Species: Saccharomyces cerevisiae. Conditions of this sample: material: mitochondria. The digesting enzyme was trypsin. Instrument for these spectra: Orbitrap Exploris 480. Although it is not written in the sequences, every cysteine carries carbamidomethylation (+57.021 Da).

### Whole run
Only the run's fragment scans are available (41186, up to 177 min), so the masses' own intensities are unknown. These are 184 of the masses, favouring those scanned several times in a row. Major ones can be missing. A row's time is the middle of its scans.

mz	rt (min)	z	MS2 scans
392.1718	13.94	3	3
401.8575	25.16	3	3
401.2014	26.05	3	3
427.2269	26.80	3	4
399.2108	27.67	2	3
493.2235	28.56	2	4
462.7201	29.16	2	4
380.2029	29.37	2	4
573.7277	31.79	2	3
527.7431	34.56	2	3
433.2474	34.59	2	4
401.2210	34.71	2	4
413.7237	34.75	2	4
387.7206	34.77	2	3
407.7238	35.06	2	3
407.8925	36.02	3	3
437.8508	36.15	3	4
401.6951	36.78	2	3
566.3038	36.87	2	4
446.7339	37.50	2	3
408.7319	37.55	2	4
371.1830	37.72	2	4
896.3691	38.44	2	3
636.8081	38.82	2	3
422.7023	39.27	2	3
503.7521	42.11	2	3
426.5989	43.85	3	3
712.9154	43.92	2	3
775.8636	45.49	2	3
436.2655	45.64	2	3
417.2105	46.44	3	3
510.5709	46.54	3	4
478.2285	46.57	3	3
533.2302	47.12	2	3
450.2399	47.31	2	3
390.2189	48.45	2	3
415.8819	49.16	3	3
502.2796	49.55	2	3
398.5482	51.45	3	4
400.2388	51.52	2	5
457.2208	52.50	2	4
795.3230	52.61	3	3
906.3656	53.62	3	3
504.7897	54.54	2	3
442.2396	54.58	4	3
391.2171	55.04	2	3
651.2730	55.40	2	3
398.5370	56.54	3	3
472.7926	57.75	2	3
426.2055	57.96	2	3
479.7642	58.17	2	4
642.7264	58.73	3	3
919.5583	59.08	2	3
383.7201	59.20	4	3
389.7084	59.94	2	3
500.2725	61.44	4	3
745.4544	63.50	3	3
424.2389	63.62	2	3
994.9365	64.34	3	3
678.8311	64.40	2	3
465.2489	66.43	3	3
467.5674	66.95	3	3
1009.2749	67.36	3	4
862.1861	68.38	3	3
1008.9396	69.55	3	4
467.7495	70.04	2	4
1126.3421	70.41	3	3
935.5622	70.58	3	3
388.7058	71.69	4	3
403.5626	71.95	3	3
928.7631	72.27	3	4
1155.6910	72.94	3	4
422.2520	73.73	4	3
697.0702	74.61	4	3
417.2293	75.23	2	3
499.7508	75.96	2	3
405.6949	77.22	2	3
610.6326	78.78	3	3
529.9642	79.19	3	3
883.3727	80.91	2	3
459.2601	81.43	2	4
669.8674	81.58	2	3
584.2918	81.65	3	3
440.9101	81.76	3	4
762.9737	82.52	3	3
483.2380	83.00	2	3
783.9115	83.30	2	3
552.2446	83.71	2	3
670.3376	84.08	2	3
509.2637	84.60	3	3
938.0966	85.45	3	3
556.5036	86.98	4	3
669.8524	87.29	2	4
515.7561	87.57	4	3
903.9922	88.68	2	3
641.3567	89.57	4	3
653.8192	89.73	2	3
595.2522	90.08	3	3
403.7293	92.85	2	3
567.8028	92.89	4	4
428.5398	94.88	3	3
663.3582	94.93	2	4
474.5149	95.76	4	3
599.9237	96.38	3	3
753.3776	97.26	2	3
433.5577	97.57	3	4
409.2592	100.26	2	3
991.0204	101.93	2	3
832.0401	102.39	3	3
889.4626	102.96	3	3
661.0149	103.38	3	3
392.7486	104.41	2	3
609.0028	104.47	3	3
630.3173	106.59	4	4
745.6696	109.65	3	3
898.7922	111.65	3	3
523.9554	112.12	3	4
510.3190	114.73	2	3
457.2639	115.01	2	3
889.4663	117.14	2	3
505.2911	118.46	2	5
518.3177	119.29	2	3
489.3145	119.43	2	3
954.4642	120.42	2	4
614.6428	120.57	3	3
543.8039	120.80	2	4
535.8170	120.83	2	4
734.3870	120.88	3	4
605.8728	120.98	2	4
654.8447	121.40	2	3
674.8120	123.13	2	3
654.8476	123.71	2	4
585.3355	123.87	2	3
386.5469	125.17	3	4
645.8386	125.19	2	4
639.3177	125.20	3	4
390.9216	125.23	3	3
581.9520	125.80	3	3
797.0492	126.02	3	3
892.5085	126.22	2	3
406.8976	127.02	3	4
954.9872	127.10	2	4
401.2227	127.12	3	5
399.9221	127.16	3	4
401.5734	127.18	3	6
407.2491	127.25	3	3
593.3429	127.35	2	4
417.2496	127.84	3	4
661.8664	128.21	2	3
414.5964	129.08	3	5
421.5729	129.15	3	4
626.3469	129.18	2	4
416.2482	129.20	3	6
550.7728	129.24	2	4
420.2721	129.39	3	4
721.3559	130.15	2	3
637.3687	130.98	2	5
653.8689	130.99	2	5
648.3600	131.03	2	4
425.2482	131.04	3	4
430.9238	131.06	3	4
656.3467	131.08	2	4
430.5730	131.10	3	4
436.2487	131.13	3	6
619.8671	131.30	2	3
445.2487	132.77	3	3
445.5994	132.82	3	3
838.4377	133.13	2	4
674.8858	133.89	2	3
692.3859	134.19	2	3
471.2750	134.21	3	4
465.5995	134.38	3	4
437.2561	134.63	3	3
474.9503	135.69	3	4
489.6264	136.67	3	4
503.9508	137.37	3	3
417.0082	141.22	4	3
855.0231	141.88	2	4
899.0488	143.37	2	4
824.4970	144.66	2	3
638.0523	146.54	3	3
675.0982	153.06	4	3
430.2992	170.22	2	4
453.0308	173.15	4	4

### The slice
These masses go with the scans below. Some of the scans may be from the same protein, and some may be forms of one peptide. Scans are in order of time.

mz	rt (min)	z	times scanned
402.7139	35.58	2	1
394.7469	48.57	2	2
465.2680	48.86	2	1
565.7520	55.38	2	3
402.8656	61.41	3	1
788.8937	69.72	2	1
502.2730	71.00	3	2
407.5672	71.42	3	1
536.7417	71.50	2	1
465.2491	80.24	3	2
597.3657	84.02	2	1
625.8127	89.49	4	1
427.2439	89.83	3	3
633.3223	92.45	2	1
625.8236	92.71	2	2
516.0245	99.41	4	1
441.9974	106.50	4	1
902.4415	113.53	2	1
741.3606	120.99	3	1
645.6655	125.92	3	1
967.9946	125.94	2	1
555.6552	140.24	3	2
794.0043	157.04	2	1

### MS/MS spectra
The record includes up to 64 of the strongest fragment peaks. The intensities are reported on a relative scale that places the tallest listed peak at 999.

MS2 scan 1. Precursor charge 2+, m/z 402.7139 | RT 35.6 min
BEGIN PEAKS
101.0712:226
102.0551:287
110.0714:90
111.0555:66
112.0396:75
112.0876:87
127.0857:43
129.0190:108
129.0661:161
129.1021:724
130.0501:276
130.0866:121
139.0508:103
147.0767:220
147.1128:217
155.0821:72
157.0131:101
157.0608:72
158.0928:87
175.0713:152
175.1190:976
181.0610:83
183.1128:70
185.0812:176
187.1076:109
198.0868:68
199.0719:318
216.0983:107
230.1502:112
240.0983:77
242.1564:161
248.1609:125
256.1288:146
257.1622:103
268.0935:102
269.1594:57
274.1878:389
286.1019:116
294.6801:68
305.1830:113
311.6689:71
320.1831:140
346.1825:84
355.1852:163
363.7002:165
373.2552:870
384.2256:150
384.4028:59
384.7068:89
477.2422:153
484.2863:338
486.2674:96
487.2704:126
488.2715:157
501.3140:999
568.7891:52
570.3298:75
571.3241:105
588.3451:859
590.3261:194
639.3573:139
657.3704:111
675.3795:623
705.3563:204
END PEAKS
Proposed sequence: [+42.0106]-SSSQVVR - 0.99
Protein: Cytochrome B pre-mRNA-processing protein 6 (CBP6, P07253)
Fragment ions:
101.0712 → Imm-Q
102.0551 → a1+
112.0876 → Imm-R-NH3
130.0501 → b1+
147.0767 → internal-SS-CO
157.0608 → internal-SS-H2O
158.0928 → y1-NH3+
175.0713 → internal-SS
175.1190 → y1+
198.0868 → internal-SQ-H2O
199.0719 → b2-H2O+
216.0983 → internal-SQ
257.1622 → y2-NH3+
274.1878 → y2+
286.1019 → b3-H2O+
294.6801 → y5++
373.2552 → y3+
484.2863 → y4-NH3+
501.3140 → y4+
571.3241 → y5-NH3+
588.3451 → y5+
657.3704 → y6-H2O+
675.3795 → y6+

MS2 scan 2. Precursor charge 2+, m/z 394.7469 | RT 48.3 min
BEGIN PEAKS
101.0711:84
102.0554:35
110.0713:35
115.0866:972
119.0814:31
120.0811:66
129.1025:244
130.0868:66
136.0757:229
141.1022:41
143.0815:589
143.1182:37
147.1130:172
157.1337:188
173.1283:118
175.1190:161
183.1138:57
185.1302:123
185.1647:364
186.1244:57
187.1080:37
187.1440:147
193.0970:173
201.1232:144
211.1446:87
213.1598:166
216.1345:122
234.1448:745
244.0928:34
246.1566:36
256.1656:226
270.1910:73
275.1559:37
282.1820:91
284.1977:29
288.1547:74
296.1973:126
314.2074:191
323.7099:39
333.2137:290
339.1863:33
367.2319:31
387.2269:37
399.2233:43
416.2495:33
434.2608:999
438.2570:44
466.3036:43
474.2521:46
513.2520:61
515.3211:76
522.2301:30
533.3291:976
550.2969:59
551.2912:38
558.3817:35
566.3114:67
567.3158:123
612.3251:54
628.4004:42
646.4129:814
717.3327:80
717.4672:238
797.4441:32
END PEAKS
Proposed sequence: AALVTVSK - 0.99
Protein: Acyl-coenzyme A oxidase (POX1, P13711)
Fragment ions:
115.0866 → a2+
129.1025 → y1-H2O+
130.0868 → y1-NH3+
143.0815 → b2+
147.1130 → y1+
157.1337 → internal-AL-CO
173.1283 → internal-VT-CO
183.1138 → internal-VT-H2O
185.1302 → internal-AL
185.1647 → internal-LV-CO
187.1080 → internal-VS
201.1232 → internal-VT
213.1598 → internal-LV
216.1345 → y2-H2O+
234.1448 → y2+
256.1656 → b3+
284.1977 → internal-ALV
288.1547 → internal-TVS
296.1973 → internal-LVT-H2O
314.2074 → internal-LVT
323.7099 → y6++
333.2137 → y3+
387.2269 → internal-VTVS
416.2495 → y4-H2O+
434.2608 → y4+
515.3211 → y5-H2O+
533.3291 → y5+
628.4004 → y6-H2O+
646.4129 → y6+

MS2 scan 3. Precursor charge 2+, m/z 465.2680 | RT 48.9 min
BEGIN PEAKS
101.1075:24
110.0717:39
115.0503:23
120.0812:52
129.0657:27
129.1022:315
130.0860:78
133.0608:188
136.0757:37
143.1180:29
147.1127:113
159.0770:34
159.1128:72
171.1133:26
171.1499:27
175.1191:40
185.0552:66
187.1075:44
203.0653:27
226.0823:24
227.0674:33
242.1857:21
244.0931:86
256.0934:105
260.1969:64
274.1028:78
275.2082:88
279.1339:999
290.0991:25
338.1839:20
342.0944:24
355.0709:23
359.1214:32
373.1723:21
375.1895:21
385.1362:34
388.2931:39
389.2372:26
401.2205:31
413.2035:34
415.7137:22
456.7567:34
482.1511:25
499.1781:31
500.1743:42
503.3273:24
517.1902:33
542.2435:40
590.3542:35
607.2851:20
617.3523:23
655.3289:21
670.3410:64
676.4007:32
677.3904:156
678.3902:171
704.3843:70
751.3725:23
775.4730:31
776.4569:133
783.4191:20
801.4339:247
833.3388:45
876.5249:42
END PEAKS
Proposed sequence: KPSLDEIK - 0.99
Protein: Cytochrome B pre-mRNA-processing protein 6 (CBP6, P07253)
Fragment ions:
101.1075 → a1+
129.1022 → y1-H2O+
130.0860 → y1-NH3+
147.1127 → y1+
242.1857 → y2-H2O+
260.1969 → y2+
389.2372 → y3+
401.2205 → y7++
456.7567 → precursor-NH3++
617.3523 → y5+
670.3410 → b6+
704.3843 → y6+
783.4191 → b7+
801.4339 → y7+
Another precursor seems to contribute: DQDSAVVSSNIKK (3+, m/z 464.24): b2+ 244.0931, y2+ 275.2082, b3+ 359.1214, y3+ 388.2931, b5+ 517.1902, y6+ 676.4007

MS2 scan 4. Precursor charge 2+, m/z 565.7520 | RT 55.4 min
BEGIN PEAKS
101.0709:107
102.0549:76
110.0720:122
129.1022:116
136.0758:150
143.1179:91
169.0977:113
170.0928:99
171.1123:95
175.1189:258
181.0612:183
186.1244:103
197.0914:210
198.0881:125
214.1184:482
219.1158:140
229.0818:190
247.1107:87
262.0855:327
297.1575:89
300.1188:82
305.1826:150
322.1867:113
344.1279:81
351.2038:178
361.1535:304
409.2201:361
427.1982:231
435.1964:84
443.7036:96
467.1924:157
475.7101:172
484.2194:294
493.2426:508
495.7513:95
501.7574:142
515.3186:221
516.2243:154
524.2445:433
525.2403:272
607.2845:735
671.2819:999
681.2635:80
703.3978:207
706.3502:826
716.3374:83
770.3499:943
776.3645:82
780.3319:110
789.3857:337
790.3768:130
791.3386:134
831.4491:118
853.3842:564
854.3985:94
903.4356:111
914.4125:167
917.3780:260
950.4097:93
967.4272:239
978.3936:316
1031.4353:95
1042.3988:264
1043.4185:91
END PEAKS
Proposed sequence: VNM[+15.9949]VM[+15.9949]DSFR - 0.99
Protein: Acyl-coenzyme A oxidase (POX1, P13711)
Fragment ions:
175.1189 → y1+
186.1244 → a2+
197.0914 → b2-NH3+
214.1184 → b2+
297.1575 → b3-CH4SO+
322.1867 → y2+
344.1279 → b3-NH3+
361.1535 → b3+
409.2201 → y3+
484.2194 → y8-CH4SO++
516.2243 → y8++
524.2445 → y4+
607.2845 → y5-CH4SO+
671.2819 → y5+
706.3502 → y6-CH4SO+
770.3499 → y6+
853.3842 → y7-CH4SO+
917.3780 → y7+
967.4272 → y8-CH4SO+
1031.4353 → y8+

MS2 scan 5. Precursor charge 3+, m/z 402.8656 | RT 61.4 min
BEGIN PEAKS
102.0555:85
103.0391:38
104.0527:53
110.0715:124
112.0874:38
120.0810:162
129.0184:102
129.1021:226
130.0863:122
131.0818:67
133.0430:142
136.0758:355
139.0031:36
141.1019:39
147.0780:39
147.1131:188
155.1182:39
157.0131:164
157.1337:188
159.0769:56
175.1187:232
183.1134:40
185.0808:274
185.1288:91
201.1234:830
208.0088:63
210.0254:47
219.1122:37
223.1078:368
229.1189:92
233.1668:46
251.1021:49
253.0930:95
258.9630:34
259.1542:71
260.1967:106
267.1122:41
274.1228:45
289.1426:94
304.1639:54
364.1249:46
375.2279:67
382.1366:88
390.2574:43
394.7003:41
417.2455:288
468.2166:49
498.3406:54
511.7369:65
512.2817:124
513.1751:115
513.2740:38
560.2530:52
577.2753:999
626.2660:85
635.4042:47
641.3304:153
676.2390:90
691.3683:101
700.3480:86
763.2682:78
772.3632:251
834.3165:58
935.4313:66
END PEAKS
Proposed sequence: LASYMEHDIK - 0.99
Protein: Acyl-coenzyme A oxidase (POX1, P13711)
Fragment ions:
102.0555 → Imm-E
104.0527 → Imm-M
110.0715 → Imm-H
129.1021 → y1-H2O+
130.0863 → y1-NH3+
136.0758 → Imm-Y
147.1131 → y1+
157.1337 → a2+
185.1288 → b2+
260.1967 → y2+
364.1249 → internal-EHD-H2O
375.2279 → y3+
382.1366 → internal-EHD
468.2166 → y7++
511.7369 → y8++
512.2817 → y4+
513.1751 → internal-MEHD
641.3304 → y5+
772.3632 → y6+
935.4313 → y7+

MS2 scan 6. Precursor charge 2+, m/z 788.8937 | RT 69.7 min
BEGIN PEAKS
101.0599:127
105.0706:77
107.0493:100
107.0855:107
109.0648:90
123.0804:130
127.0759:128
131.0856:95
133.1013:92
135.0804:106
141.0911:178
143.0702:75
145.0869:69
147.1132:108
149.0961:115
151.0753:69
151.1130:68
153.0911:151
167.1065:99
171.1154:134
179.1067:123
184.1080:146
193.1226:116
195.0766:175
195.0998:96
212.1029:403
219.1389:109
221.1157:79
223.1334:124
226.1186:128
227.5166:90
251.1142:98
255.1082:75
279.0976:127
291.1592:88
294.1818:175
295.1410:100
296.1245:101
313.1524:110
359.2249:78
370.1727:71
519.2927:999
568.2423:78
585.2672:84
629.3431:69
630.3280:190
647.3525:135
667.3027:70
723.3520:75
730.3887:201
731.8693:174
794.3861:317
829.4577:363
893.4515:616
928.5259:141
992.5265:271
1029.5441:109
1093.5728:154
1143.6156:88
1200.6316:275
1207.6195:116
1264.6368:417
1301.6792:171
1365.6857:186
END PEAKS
Proposed sequence: NPTGNTVVM[+15.9949]QPQFK - 0.99
Protein: Small ribosomal subunit protein mS46 (RSM28, Q03430)
Fragment ions:
147.1132 → y1+
184.1080 → a2+
195.0766 → b2-NH3+
212.1029 → b2+
226.1186 → internal-QP
294.1818 → y2+
295.1410 → b3-H2O+
296.1245 → b3-NH3+
313.1524 → b3+
370.1727 → b4+
519.2927 → y4+
568.2423 → b6-NH3+
585.2672 → b6+
630.3280 → y5-NH3+
647.3525 → y5+
667.3027 → b7-NH3+
723.3520 → y13-NH3++
730.3887 → y6-CH4SO+
731.8693 → y13++
794.3861 → y6+
829.4577 → y7-CH4SO+
893.4515 → y7+
928.5259 → y8-CH4SO+
992.5265 → y8+
1093.5728 → y9+
1143.6156 → y10-CH4SO+
1200.6316 → y11-CH4SO+
1207.6195 → y10+
1264.6368 → y11+
1301.6792 → y12-CH4SO+
1365.6857 → y12+

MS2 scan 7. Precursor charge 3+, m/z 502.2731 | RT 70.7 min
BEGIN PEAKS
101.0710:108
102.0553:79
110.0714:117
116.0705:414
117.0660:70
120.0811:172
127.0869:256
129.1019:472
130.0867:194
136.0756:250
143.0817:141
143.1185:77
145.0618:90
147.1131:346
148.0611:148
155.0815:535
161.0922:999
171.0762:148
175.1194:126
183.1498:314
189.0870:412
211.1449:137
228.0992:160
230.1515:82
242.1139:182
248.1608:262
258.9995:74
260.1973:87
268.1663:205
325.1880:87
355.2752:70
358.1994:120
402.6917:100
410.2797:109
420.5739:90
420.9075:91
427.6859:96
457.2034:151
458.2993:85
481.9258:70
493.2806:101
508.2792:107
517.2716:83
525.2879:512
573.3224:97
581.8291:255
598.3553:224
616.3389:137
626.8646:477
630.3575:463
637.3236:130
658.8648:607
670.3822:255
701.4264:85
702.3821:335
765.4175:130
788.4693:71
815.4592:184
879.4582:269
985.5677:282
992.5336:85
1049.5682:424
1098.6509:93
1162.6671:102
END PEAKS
Proposed sequence: TSGPLGLNKEM[+15.9949]LTK - 0.99
Protein: Cytochrome B pre-mRNA-processing protein 6 (CBP6, P07253)
Fragment ions:
102.0553 → Imm-E
116.0705 → y2-NH3++
117.0660 → internal-SG-CO
127.0869 → internal-GP-CO
129.1019 → y1-H2O+
130.0867 → y1-NH3+
145.0618 → internal-SG
147.1131 → y1+
155.0815 → internal-GP
161.0922 → a2+
171.0762 → b2-H2O+
183.1498 → internal-PL-CO
189.0870 → b2+
211.1449 → internal-PL
228.0992 → b3-H2O+
230.1515 → y2-H2O+
242.1139 → internal-SGP
248.1608 → y2+
268.1663 → internal-GPL
325.1880 → internal-GPLG
420.5739 → y11+++
420.9075 → y11+++ M+1
508.2792 → y4+
525.2879 → y9++
573.3224 → y5-CH4SO+
581.8291 → y10++
598.3553 → y11-CH4SO++
626.8646 → y12-CH4SO++
630.3575 → y11++
637.3236 → y5+
658.8648 → y12++
670.3822 → y13-CH4SO++
702.3821 → y13++
765.4175 → y6+
815.4592 → y7-CH4SO+
879.4582 → y7+
985.5677 → y9-CH4SO+
1049.5682 → y9+
1098.6509 → y10-CH4SO+

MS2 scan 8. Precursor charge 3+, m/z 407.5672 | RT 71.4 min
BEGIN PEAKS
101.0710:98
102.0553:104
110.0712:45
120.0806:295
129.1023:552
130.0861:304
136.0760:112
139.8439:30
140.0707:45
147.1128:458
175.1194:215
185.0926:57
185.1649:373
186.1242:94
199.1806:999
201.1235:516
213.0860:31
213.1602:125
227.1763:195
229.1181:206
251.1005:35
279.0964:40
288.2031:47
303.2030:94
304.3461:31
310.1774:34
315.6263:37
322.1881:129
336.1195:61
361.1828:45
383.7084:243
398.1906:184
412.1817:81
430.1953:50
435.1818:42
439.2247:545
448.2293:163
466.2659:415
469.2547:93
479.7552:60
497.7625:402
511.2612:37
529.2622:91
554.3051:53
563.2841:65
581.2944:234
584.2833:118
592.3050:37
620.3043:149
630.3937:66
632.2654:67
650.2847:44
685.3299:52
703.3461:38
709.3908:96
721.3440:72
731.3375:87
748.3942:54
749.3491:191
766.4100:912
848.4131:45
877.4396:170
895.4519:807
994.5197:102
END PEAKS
Proposed sequence: LIVEGKDYGVK - 0.99
Protein: Acyl-coenzyme A oxidase (POX1, P13711)
Fragment ions:
102.0553 → Imm-E
129.1023 → y1-H2O+
130.0861 → y1-NH3+
136.0760 → Imm-Y
147.1128 → y1+
185.1649 → internal-IV-CO
186.1242 → internal-GK
199.1806 → a2+
201.1235 → internal-VE-CO
213.1602 → internal-IV
227.1763 → b2+
229.1181 → internal-VE
251.1005 → internal-DY-CO
279.0964 → internal-DY
303.2030 → y3+
336.1195 → internal-DYG
383.7084 → y7++
430.1953 → internal-EGKD
439.2247 → y8-H2O++
448.2293 → y8++
466.2659 → y4+
497.7625 → y9++
554.3051 → y10++
563.2841 → y5-H2O+
581.2944 → y5+
709.3908 → y6+
748.3942 → y7-H2O+
766.4100 → y7+
877.4396 → y8-H2O+
895.4519 → y8+
994.5197 → y9+

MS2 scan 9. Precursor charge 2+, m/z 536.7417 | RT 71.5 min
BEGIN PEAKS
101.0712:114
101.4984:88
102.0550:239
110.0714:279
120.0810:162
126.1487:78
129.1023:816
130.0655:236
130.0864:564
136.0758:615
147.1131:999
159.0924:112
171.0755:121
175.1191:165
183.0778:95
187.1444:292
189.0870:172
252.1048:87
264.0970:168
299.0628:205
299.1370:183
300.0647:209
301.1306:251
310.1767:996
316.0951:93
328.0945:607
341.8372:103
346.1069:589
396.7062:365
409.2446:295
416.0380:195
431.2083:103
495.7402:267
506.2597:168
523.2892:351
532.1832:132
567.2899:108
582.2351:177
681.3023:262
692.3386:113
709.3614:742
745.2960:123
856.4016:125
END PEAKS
Proposed sequence: ESM[+15.9949]WNVYK - 0.99
Protein: Acyl-coenzyme A oxidase (POX1, P13711)
Fragment ions:
102.0550 → a1+
129.1023 → y1-H2O+
130.0864 → y1-NH3+
136.0758 → Imm-Y
147.1131 → y1+
159.0924 → Imm-W
189.0870 → a2+
301.1306 → internal-WN
310.1767 → y2+
346.1069 → b3-H2O+
409.2446 → y3+
506.2597 → y4-NH3+
523.2892 → y4+
532.1832 → b4-H2O+
692.3386 → y5-NH3+
709.3614 → y5+
745.2960 → b6-H2O+
856.4016 → y6+

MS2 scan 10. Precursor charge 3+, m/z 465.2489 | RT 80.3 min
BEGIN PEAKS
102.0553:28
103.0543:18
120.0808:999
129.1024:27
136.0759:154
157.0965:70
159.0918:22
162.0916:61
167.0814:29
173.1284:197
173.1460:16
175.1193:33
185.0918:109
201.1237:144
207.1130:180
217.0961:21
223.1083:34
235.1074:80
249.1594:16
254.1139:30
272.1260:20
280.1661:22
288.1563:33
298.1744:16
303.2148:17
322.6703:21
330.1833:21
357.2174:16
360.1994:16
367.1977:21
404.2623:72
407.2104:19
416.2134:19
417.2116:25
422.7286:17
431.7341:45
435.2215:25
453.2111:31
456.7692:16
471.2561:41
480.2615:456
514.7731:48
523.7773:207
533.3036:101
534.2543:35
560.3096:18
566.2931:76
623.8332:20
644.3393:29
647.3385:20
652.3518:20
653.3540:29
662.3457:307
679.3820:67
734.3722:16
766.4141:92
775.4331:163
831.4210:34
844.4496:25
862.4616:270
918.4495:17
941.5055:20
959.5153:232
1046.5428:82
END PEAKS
Proposed sequence: FSLSPSIEETRK - 0.99
Protein: Altered inheritance of mitochondria protein 36, mitochondrial (AIM36, Q03798)
Fragment ions:
102.0553 → Imm-E
120.0808 → Imm-F
129.1024 → y1-H2O+
157.0965 → internal-SP-CO
167.0814 → internal-SP-H2O
173.1284 → internal-SL-CO
185.0918 → internal-SP
201.1237 → internal-SL
207.1130 → a2+
217.0961 → b2-H2O+
235.1074 → b2+
254.1139 → internal-SPS-H2O
272.1260 → internal-SPS
280.1661 → internal-LSP-H2O
288.1563 → internal-SLS
298.1744 → internal-LSP
303.2148 → y2+
322.6703 → y5-H2O++
330.1833 → b3-H2O+
404.2623 → y3+
417.2116 → b4-H2O+
422.7286 → y7-H2O++
431.7341 → y7++
435.2215 → b4+
471.2561 → y8-H2O++
480.2615 → y8++
514.7731 → y9-H2O++
523.7773 → y9++
533.3036 → y4+
623.8332 → y11++
644.3393 → y5-H2O+
662.3457 → y5+
775.4331 → y6+
844.4496 → y7-H2O+
862.4616 → y7+
941.5055 → y8-H2O+
959.5153 → y8+
1046.5428 → y9+

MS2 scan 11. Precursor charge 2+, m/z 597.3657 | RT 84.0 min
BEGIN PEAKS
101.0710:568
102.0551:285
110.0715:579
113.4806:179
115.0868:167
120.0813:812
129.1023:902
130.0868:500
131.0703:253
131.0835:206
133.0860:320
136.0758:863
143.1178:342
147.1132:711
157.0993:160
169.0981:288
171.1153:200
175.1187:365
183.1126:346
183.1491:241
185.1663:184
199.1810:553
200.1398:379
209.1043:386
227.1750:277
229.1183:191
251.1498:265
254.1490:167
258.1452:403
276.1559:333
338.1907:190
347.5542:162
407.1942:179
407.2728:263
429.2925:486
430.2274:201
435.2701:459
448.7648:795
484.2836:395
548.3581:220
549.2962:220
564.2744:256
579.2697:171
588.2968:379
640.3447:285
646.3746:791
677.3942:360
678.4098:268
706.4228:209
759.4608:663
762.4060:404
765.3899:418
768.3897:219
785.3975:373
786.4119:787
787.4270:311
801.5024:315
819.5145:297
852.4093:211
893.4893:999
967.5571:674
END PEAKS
Proposed sequence: LLAHIGTLVEK - 0.99
Protein: Acyl-coenzyme A oxidase (POX1, P13711)
Fragment ions:
102.0551 → Imm-E
110.0715 → Imm-H
129.1023 → y1-H2O+
130.0868 → y1-NH3+
147.1132 → y1+
199.1810 → a2+
227.1750 → b2+
258.1452 → y2-H2O+
276.1559 → y2+
435.2701 → b4+
448.7648 → y8++
484.2836 → y9++
548.3581 → b5+
646.3746 → y6+
706.4228 → b7+
759.4608 → y7+
801.5024 → b8-H2O+
819.5145 → b8+
967.5571 → y9+

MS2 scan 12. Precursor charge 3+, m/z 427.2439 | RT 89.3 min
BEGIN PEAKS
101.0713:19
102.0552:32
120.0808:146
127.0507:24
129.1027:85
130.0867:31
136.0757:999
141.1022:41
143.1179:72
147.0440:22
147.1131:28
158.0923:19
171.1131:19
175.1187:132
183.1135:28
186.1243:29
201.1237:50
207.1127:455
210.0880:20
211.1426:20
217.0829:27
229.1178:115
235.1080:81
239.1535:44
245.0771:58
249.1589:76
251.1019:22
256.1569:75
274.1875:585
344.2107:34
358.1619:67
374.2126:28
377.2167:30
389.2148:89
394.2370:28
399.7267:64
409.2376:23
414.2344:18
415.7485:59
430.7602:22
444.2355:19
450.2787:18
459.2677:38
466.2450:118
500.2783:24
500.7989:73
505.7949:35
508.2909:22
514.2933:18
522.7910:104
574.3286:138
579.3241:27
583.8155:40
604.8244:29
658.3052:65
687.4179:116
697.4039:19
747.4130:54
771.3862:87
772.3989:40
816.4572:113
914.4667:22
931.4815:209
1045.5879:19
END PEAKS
Proposed sequence: no reliable match

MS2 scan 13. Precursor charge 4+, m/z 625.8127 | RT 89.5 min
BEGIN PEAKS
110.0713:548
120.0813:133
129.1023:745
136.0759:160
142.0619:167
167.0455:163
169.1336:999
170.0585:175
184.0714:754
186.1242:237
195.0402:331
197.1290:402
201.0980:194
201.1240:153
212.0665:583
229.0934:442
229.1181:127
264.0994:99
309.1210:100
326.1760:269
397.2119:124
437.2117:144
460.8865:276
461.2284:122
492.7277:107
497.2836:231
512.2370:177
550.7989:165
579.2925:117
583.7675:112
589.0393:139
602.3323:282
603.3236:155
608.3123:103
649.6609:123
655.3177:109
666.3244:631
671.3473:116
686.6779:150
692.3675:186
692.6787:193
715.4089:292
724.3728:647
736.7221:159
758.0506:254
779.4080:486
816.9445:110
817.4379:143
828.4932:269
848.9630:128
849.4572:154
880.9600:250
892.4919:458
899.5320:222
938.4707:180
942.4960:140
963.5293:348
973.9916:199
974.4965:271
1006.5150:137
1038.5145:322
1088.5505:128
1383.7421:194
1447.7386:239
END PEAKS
Proposed sequence: NNPVEADGAGKPSYHALLSSM[+15.9949]LGR - 0.99
Protein: Acyl-coenzyme A oxidase (POX1, P13711)
Fragment ions:
110.0713 → Imm-H
136.0759 → Imm-Y
169.1336 → internal-PV-CO
186.1242 → internal-GK
197.1290 → internal-PV
201.0980 → a2+
201.1240 → internal-LS
212.0665 → b2-NH3+
229.0934 → b2+
229.1181 → internal-VE
309.1210 → b3-NH3+
512.2370 → internal-PVEAD
550.7989 → y10++
579.2925 → y5+
649.6609 → y19+++
666.3244 → y6+
692.6787 → y20+++
715.4089 → y7-CH4SO+
724.3728 → y13++
758.0506 → y22+++
779.4080 → y7+
828.4932 → y8-CH4SO+
848.9630 → y17-CH4SO++
849.4572 → y17-CH4SO++ M+1
880.9600 → y17++
892.4919 → y8+
899.5320 → y9-CH4SO+
938.4707 → y18++
963.5293 → y9+
973.9916 → y19++
974.4965 → y19++ M+1
1006.5150 → y20-CH4SO++
1038.5145 → y20++
1383.7421 → y13-CH4SO+
1447.7386 → y13+

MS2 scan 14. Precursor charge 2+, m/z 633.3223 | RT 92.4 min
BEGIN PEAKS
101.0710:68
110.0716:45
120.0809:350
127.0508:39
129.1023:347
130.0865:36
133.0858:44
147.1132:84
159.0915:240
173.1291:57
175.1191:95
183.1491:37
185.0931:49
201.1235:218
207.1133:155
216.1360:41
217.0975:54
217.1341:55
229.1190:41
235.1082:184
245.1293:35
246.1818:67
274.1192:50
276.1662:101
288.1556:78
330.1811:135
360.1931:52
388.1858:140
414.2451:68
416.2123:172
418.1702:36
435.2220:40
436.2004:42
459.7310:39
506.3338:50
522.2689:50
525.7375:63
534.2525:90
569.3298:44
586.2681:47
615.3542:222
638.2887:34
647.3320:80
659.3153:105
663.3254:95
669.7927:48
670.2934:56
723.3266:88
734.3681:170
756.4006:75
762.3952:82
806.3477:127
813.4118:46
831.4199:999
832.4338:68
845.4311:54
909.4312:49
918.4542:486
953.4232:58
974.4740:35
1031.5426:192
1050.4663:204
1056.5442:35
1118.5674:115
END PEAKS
Compared with scan 10, the neutral mass is about 128.09 Da lighter. Shared peaks include scan 10's b2+ and b4+. Moved by the same mass: scan 10's y2+ to 175.1191 (y1+ here), y3+ to 276.1662 (y2+ here), y5+ to 534.2525 (y4+ here), y6+ to 647.3320 (y5+ here), y7+ to 734.3681 (y6+ here).
Proposed sequence: FSLSPSIEETR - 0.99
Protein: Altered inheritance of mitochondria protein 36, mitochondrial (AIM36, Q03798)
Fragment ions:
120.0809 → Imm-F
173.1291 → internal-SL-CO
175.1191 → y1+
185.0931 → internal-SP
201.1235 → internal-SL
207.1133 → a2+
217.0975 → b2-H2O+
235.1082 → b2+
276.1662 → y2+
288.1556 → internal-SLS
330.1811 → b3-H2O+
388.1858 → y3-NH3+
416.2123 → y7++
435.2220 → b4+
459.7310 → y8++
534.2525 → y4+
647.3320 → y5+
734.3681 → y6+
813.4118 → y7-H2O+
831.4199 → y7+
918.4542 → y8+
1031.5426 → y9+
1118.5674 → y10+

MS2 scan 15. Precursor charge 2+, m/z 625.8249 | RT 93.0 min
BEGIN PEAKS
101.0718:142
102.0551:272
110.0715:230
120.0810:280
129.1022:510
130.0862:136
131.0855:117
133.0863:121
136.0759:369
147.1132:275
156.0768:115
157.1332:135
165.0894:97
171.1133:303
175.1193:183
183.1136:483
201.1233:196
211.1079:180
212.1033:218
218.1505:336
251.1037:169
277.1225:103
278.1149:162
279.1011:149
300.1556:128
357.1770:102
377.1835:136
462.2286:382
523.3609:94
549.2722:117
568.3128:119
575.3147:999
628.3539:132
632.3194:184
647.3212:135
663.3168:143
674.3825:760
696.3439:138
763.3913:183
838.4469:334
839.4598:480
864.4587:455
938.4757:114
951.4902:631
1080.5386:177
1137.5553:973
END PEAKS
Proposed sequence: IGESW[+3.9949]VITEGR - 0.90
Protein: Cytochrome c oxidase subunit 26, mitochondrial (COX26, Q2V2P9)
Fragment ions:
102.0551 → Imm-E
171.1133 → b2+
175.1193 → y1+
278.1149 → internal-SW[+3.9949]
300.1556 → b3+
377.1835 → internal-SW[+3.9949]V
462.2286 → y4+
575.3147 → y5+
674.3825 → y6+
864.4587 → y7+
951.4902 → y8+
1080.5386 → y9+
1137.5553 → y10+

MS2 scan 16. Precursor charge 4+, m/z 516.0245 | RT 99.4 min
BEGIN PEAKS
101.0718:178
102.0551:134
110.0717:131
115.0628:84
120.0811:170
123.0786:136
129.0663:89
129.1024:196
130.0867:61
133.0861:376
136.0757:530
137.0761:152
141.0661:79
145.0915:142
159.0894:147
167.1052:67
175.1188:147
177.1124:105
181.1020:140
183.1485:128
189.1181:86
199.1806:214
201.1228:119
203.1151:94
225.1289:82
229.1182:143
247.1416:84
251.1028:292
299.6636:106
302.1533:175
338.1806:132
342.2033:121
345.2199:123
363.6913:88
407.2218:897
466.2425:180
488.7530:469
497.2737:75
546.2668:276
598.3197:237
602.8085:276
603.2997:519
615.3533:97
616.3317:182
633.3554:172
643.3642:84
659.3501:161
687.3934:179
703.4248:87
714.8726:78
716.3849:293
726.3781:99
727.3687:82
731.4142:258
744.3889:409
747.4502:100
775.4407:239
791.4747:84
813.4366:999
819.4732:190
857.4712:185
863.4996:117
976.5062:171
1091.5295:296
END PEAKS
Proposed sequence: KGLSETQLIDYPLHQYR - 0.99
Protein: Acyl-coenzyme A oxidase (POX1, P13711)
Fragment ions:
101.0718 → Imm-Q
102.0551 → Imm-E
110.0717 → Imm-H
136.0757 → Imm-Y
175.1188 → y1+
201.1228 → internal-LS
229.1182 → internal-ID
299.6636 → b6-H2O++
302.1533 → y4++
338.1806 → y2+
342.2033 → internal-LID
363.6913 → b7-H2O++
407.2218 → y6++
466.2425 → y3+
488.7530 → y7++
497.2737 → b5-H2O+
546.2668 → y8++
598.3197 → b6-H2O+
602.8085 → y9++
603.2997 → y4+
616.3317 → b6+
659.3501 → y10++
714.8726 → y11-NH3++
716.3849 → y5+
726.3781 → b7-H2O+
727.3687 → b7-NH3+
744.3889 → b7+
813.4366 → y6+
857.4712 → b8+
976.5062 → y7+
1091.5295 → y8+

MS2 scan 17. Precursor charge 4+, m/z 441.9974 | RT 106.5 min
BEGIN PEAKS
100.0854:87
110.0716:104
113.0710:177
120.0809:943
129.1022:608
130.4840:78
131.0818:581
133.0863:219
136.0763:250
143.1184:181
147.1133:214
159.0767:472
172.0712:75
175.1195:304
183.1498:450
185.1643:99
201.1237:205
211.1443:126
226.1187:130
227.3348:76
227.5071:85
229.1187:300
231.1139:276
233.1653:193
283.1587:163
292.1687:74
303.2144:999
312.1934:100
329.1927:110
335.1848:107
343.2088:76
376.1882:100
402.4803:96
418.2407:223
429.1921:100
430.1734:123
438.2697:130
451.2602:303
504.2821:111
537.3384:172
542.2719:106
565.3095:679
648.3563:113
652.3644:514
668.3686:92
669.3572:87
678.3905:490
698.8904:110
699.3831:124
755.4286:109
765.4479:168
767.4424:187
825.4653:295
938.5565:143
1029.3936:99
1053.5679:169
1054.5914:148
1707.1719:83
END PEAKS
Proposed sequence: ASPLTNKDLFIFDKR - 0.99
Protein: Acyl-coenzyme A oxidase (POX1, P13711)
Fragment ions:
120.0809 → Imm-F
131.0818 → a2+
159.0767 → b2+
175.1195 → y1+
183.1498 → internal-PL-CO
201.1237 → internal-DL-CO
211.1443 → internal-PL
229.1187 → internal-DL
283.1587 → y4++
303.2144 → y2+
312.1934 → internal-PLT
376.1882 → internal-DLF
402.4803 → y13++++
418.2407 → y3+
504.2821 → internal-KDLF
565.3095 → y4+
648.3563 → y10++
669.3572 → internal-PLTNKD
678.3905 → y5+
698.8904 → y11++
755.4286 → y12++
825.4653 → y6+
938.5565 → y7+
1053.5679 → y8+

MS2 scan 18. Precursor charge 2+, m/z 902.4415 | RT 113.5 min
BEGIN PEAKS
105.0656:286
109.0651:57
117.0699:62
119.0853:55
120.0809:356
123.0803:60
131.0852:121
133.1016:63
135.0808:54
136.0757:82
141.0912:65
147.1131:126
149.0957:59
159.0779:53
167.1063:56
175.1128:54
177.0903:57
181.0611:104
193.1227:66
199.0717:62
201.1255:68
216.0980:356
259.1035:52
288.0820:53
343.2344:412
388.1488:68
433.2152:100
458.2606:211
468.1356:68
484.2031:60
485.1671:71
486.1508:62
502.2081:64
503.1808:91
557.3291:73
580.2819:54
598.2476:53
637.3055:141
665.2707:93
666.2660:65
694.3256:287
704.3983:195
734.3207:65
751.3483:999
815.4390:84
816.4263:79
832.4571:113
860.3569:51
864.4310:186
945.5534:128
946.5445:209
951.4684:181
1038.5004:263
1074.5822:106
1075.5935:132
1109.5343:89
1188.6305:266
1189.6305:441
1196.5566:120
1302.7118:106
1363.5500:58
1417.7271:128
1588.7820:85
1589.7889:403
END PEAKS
Proposed sequence: SQGDDINELQFVDPVK - 0.99
Protein: Altered inheritance of mitochondria protein 36, mitochondrial (AIM36, Q03798)
Fragment ions:
120.0809 → Imm-F
147.1131 → y1+
199.0717 → b2-NH3+
216.0980 → b2+
288.0820 → internal-GDD
343.2344 → y3+
388.1488 → b4+
458.2606 → y4+
485.1671 → b5-H2O+
486.1508 → b5-NH3+
557.3291 → y5+
598.2476 → b6-H2O+
704.3983 → y6+
815.4390 → y7-NH3+
832.4571 → y7+
1074.5822 → y9+
1075.5935 → y9+ M+1
1188.6305 → y10+
1588.7820 → y14+
Another precursor seems to contribute: GGGGSFGYSYGGGSGGGFSASSLGGGFGGGSR (3+, m/z 902.39): y5+ 433.2152, y6+ 580.2819, y7+ 637.3055, y8+ 694.3256, y9+ 751.3483, y10+ 864.4310, y11+ 951.4684, y12+ 1038.5004, y13+ 1109.5343

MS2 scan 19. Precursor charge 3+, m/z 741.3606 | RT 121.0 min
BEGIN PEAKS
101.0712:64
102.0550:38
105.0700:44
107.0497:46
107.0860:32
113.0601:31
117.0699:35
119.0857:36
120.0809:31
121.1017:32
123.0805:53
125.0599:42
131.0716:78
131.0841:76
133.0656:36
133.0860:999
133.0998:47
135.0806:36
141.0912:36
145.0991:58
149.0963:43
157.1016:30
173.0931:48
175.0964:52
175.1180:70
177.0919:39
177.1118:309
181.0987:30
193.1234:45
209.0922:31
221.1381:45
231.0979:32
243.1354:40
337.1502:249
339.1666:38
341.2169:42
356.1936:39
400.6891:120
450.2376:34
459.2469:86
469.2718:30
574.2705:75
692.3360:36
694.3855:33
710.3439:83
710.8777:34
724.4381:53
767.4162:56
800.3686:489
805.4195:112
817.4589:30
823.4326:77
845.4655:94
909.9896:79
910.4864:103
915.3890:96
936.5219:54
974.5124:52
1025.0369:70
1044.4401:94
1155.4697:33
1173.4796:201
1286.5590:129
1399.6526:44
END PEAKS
Proposed sequence: EPQLQNLLIEEDPEDFHR - 0.99
Protein: Small ribosomal subunit protein mS46 (RSM28, Q03430)
Fragment ions:
101.0712 → Imm-Q
102.0550 → a1+
120.0809 → Imm-F
175.1180 → y1+
209.0922 → b2-H2O+
243.1354 → internal-IE
337.1502 → b3-H2O+
341.2169 → internal-NLL
356.1936 → internal-LQN
400.6891 → y6++
450.2376 → b4-H2O+
459.2469 → y3+
574.2705 → y4+
692.3360 → b6-H2O+
694.3855 → internal-PQLQNL
710.3439 → b6+
800.3686 → y6+
805.4195 → b7-H2O+
823.4326 → b7+
915.3890 → y7+
936.5219 → b8+
1044.4401 → y8+
1155.4697 → y9-H2O+
1173.4796 → y9+
1286.5590 → y10+
1399.6526 → y11+

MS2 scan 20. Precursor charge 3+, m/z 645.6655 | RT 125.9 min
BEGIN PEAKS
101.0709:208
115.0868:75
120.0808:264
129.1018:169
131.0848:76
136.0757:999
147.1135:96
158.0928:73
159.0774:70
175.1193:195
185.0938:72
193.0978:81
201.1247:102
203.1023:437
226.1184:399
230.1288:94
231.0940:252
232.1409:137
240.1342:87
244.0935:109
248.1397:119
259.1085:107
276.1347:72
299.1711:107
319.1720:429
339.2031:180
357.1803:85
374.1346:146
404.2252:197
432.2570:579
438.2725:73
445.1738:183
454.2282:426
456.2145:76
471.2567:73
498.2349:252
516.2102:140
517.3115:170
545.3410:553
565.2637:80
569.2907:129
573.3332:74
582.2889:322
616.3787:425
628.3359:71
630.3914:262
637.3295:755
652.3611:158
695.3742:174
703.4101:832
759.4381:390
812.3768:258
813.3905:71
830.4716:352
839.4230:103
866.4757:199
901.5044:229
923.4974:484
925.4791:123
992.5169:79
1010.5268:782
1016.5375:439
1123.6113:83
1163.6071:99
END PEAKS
Proposed sequence: TEPQLDQISGYSALLSGR - 0.99
Protein: Acyl-coenzyme A oxidase (POX1, P13711)
Fragment ions:
101.0709 → Imm-Q
136.0757 → Imm-Y
158.0928 → y1-NH3+
159.0774 → internal-SA
175.1193 → y1+
201.1247 → internal-IS
203.1023 → a2+
226.1184 → internal-PQ
232.1409 → y2+
244.0935 → internal-DQ
319.1720 → y3+
339.2031 → internal-PQL
357.1803 → internal-QLD
432.2570 → y4+
454.2282 → internal-PQLD
456.2145 → b4+
545.3410 → y5+
569.2907 → b5+
582.2889 → internal-PQLDQ
616.3787 → y6+
695.3742 → internal-PQLDQI
703.4101 → y7+
812.3768 → b7+
866.4757 → y8+
923.4974 → y9+
992.5169 → y10-H2O+
1010.5268 → y10+
1123.6113 → y11+

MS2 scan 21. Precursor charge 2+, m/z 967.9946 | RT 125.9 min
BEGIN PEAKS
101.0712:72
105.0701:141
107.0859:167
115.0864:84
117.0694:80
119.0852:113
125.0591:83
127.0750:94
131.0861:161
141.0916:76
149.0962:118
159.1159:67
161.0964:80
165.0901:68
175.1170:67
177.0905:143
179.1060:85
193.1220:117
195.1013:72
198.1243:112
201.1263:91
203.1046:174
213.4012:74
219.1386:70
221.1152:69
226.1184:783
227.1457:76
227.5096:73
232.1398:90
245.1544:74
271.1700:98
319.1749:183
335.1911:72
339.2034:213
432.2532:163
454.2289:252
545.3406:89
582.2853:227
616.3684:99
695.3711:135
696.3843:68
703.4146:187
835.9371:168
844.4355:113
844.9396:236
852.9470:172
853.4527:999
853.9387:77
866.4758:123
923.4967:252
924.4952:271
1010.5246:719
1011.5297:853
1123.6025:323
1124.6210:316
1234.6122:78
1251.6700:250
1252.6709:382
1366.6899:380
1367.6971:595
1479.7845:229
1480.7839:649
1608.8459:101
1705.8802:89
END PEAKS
The same neutral mass as scan 20, at another charge and at about the same time. Shared peaks include scan 20's y4+, y5+, y6+, y7+, y8+, y9+, y10+ and y11+.
Proposed sequence: TEPQLDQISGYSALLSGR - 0.99
Protein: Acyl-coenzyme A oxidase (POX1, P13711)
Fragment ions:
101.0712 → Imm-Q
175.1170 → y1+
203.1046 → a2+
232.1398 → y2+
319.1749 → y3+
339.2034 → internal-PQL
432.2532 → y4+
454.2289 → internal-PQLD
545.3406 → y5+
582.2853 → internal-PQLDQ
616.3684 → y6+
695.3711 → internal-PQLDQI
703.4146 → y7+
844.4355 → y16-NH3++
852.9470 → y16++
866.4758 → y8+
923.4967 → y9+
924.4952 → y9+ M+1
1010.5246 → y10+
1011.5297 → y10+ M+1
1123.6025 → y11+
1251.6700 → y12+
1252.6709 → y12+ M+1
1366.6899 → y13+
1367.6971 → y13+ M+1
1479.7845 → y14+

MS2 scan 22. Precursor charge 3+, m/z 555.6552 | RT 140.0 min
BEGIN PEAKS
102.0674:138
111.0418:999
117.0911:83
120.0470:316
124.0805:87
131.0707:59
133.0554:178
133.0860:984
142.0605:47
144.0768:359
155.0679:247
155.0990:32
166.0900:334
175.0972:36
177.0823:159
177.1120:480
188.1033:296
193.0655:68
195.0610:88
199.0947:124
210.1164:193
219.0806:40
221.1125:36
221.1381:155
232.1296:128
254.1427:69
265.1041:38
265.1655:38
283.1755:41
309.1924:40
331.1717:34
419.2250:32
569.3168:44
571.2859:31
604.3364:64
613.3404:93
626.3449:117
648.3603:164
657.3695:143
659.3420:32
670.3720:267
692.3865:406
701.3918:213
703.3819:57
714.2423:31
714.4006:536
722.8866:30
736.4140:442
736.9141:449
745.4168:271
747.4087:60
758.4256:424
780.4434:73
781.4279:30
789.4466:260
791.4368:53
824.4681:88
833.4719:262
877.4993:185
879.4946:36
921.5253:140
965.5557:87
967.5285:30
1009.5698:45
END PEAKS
Proposed sequence: no reliable match

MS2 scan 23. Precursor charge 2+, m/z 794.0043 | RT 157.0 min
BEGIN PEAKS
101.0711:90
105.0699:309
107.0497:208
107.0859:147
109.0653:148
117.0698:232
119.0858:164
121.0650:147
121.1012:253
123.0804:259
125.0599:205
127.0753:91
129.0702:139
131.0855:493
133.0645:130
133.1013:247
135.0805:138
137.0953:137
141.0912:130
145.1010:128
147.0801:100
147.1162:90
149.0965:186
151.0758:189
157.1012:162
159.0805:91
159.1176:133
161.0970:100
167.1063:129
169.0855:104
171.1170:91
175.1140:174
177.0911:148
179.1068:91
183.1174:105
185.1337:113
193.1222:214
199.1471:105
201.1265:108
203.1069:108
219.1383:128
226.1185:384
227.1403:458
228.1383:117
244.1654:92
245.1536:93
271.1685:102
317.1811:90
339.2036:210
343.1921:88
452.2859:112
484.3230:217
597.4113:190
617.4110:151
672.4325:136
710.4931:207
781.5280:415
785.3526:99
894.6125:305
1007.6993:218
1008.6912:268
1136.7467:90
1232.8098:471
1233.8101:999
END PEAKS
Proposed sequence: [+27.9949]-VVQPQLLALLPIVR - 0.85; another sequence or form - 0.15
Protein: Acyl-coenzyme A oxidase (POX1, P13711)
Fragment ions:
101.0711 → Imm-Q
199.1471 → a2+
227.1403 → b2+
339.2036 → internal-PQL
452.2859 → internal-PQLL
484.3230 → y4+
597.4113 → y5+
672.4325 → y12-NH3++
710.4931 → y6+
781.5280 → y7+
894.6125 → y8+
1007.6993 → y9+
1232.8098 → y11+

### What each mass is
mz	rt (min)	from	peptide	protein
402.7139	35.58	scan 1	[+42.0106]-SSSQVVR	CBP6
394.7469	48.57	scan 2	AALVTVSK	POX1
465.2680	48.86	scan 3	KPSLDEIK	CBP6
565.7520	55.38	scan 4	VNM[+15.9949]VM[+15.9949]DSFR	POX1
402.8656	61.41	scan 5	LASYMEHDIK	POX1
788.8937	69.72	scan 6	NPTGNTVVM[+15.9949]QPQFK	RSM28
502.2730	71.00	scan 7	TSGPLGLNKEM[+15.9949]LTK	CBP6
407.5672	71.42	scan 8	LIVEGKDYGVK	POX1
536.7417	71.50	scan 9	ESM[+15.9949]WNVYK	POX1
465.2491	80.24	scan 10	FSLSPSIEETRK	AIM36
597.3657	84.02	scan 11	LLAHIGTLVEK	POX1
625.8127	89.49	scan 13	NNPVEADGAGKPSYHALLSSM[+15.9949]LGR	POX1
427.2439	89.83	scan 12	not assigned	-
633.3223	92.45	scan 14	FSLSPSIEETR	AIM36
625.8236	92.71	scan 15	IGESW[+3.9949]VITEGR	COX26
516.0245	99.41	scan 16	KGLSETQLIDYPLHQYR	POX1
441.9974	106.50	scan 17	ASPLTNKDLFIFDKR	POX1
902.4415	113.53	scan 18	SQGDDINELQFVDPVK	AIM36
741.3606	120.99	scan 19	EPQLQNLLIEEDPEDFHR	RSM28
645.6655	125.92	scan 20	TEPQLDQISGYSALLSGR	POX1
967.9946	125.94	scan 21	TEPQLDQISGYSALLSGR	POX1
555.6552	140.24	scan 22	not assigned	-
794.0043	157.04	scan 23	[+27.9949]-VVQPQLLALLPIVR	POX1

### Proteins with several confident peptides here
- Scans 1, 3 and 7: 3 peptides of Cytochrome B pre-mRNA-processing protein 6 (CBP6, P07253). These scans cover residues 2-8, 60-67 and 73-86 of its 162 residues.
- Scans 2, 4, 5, 8, 9, 11, 13, 16, 17, 20, 21 and 23: 11 peptides of Acyl-coenzyme A oxidase (POX1, P13711). These scans cover residues 86-95, 118-132, 243-253, 321-347, 370-386, 425-432, 561-571, 616-623, 651-664 and 703-726 of its 748 residues.
- Scans 6 and 19: 2 peptides of Small ribosomal subunit protein mS46 (RSM28, Q03430). These scans cover residues 111-124 and 275-292 of its 361 residues.
- Scans 10, 14 and 18: 3 peptides of Altered inheritance of mitochondria protein 36, mitochondrial (AIM36, Q03798). These scans cover residues 119-130 and 135-150 of its 255 residues.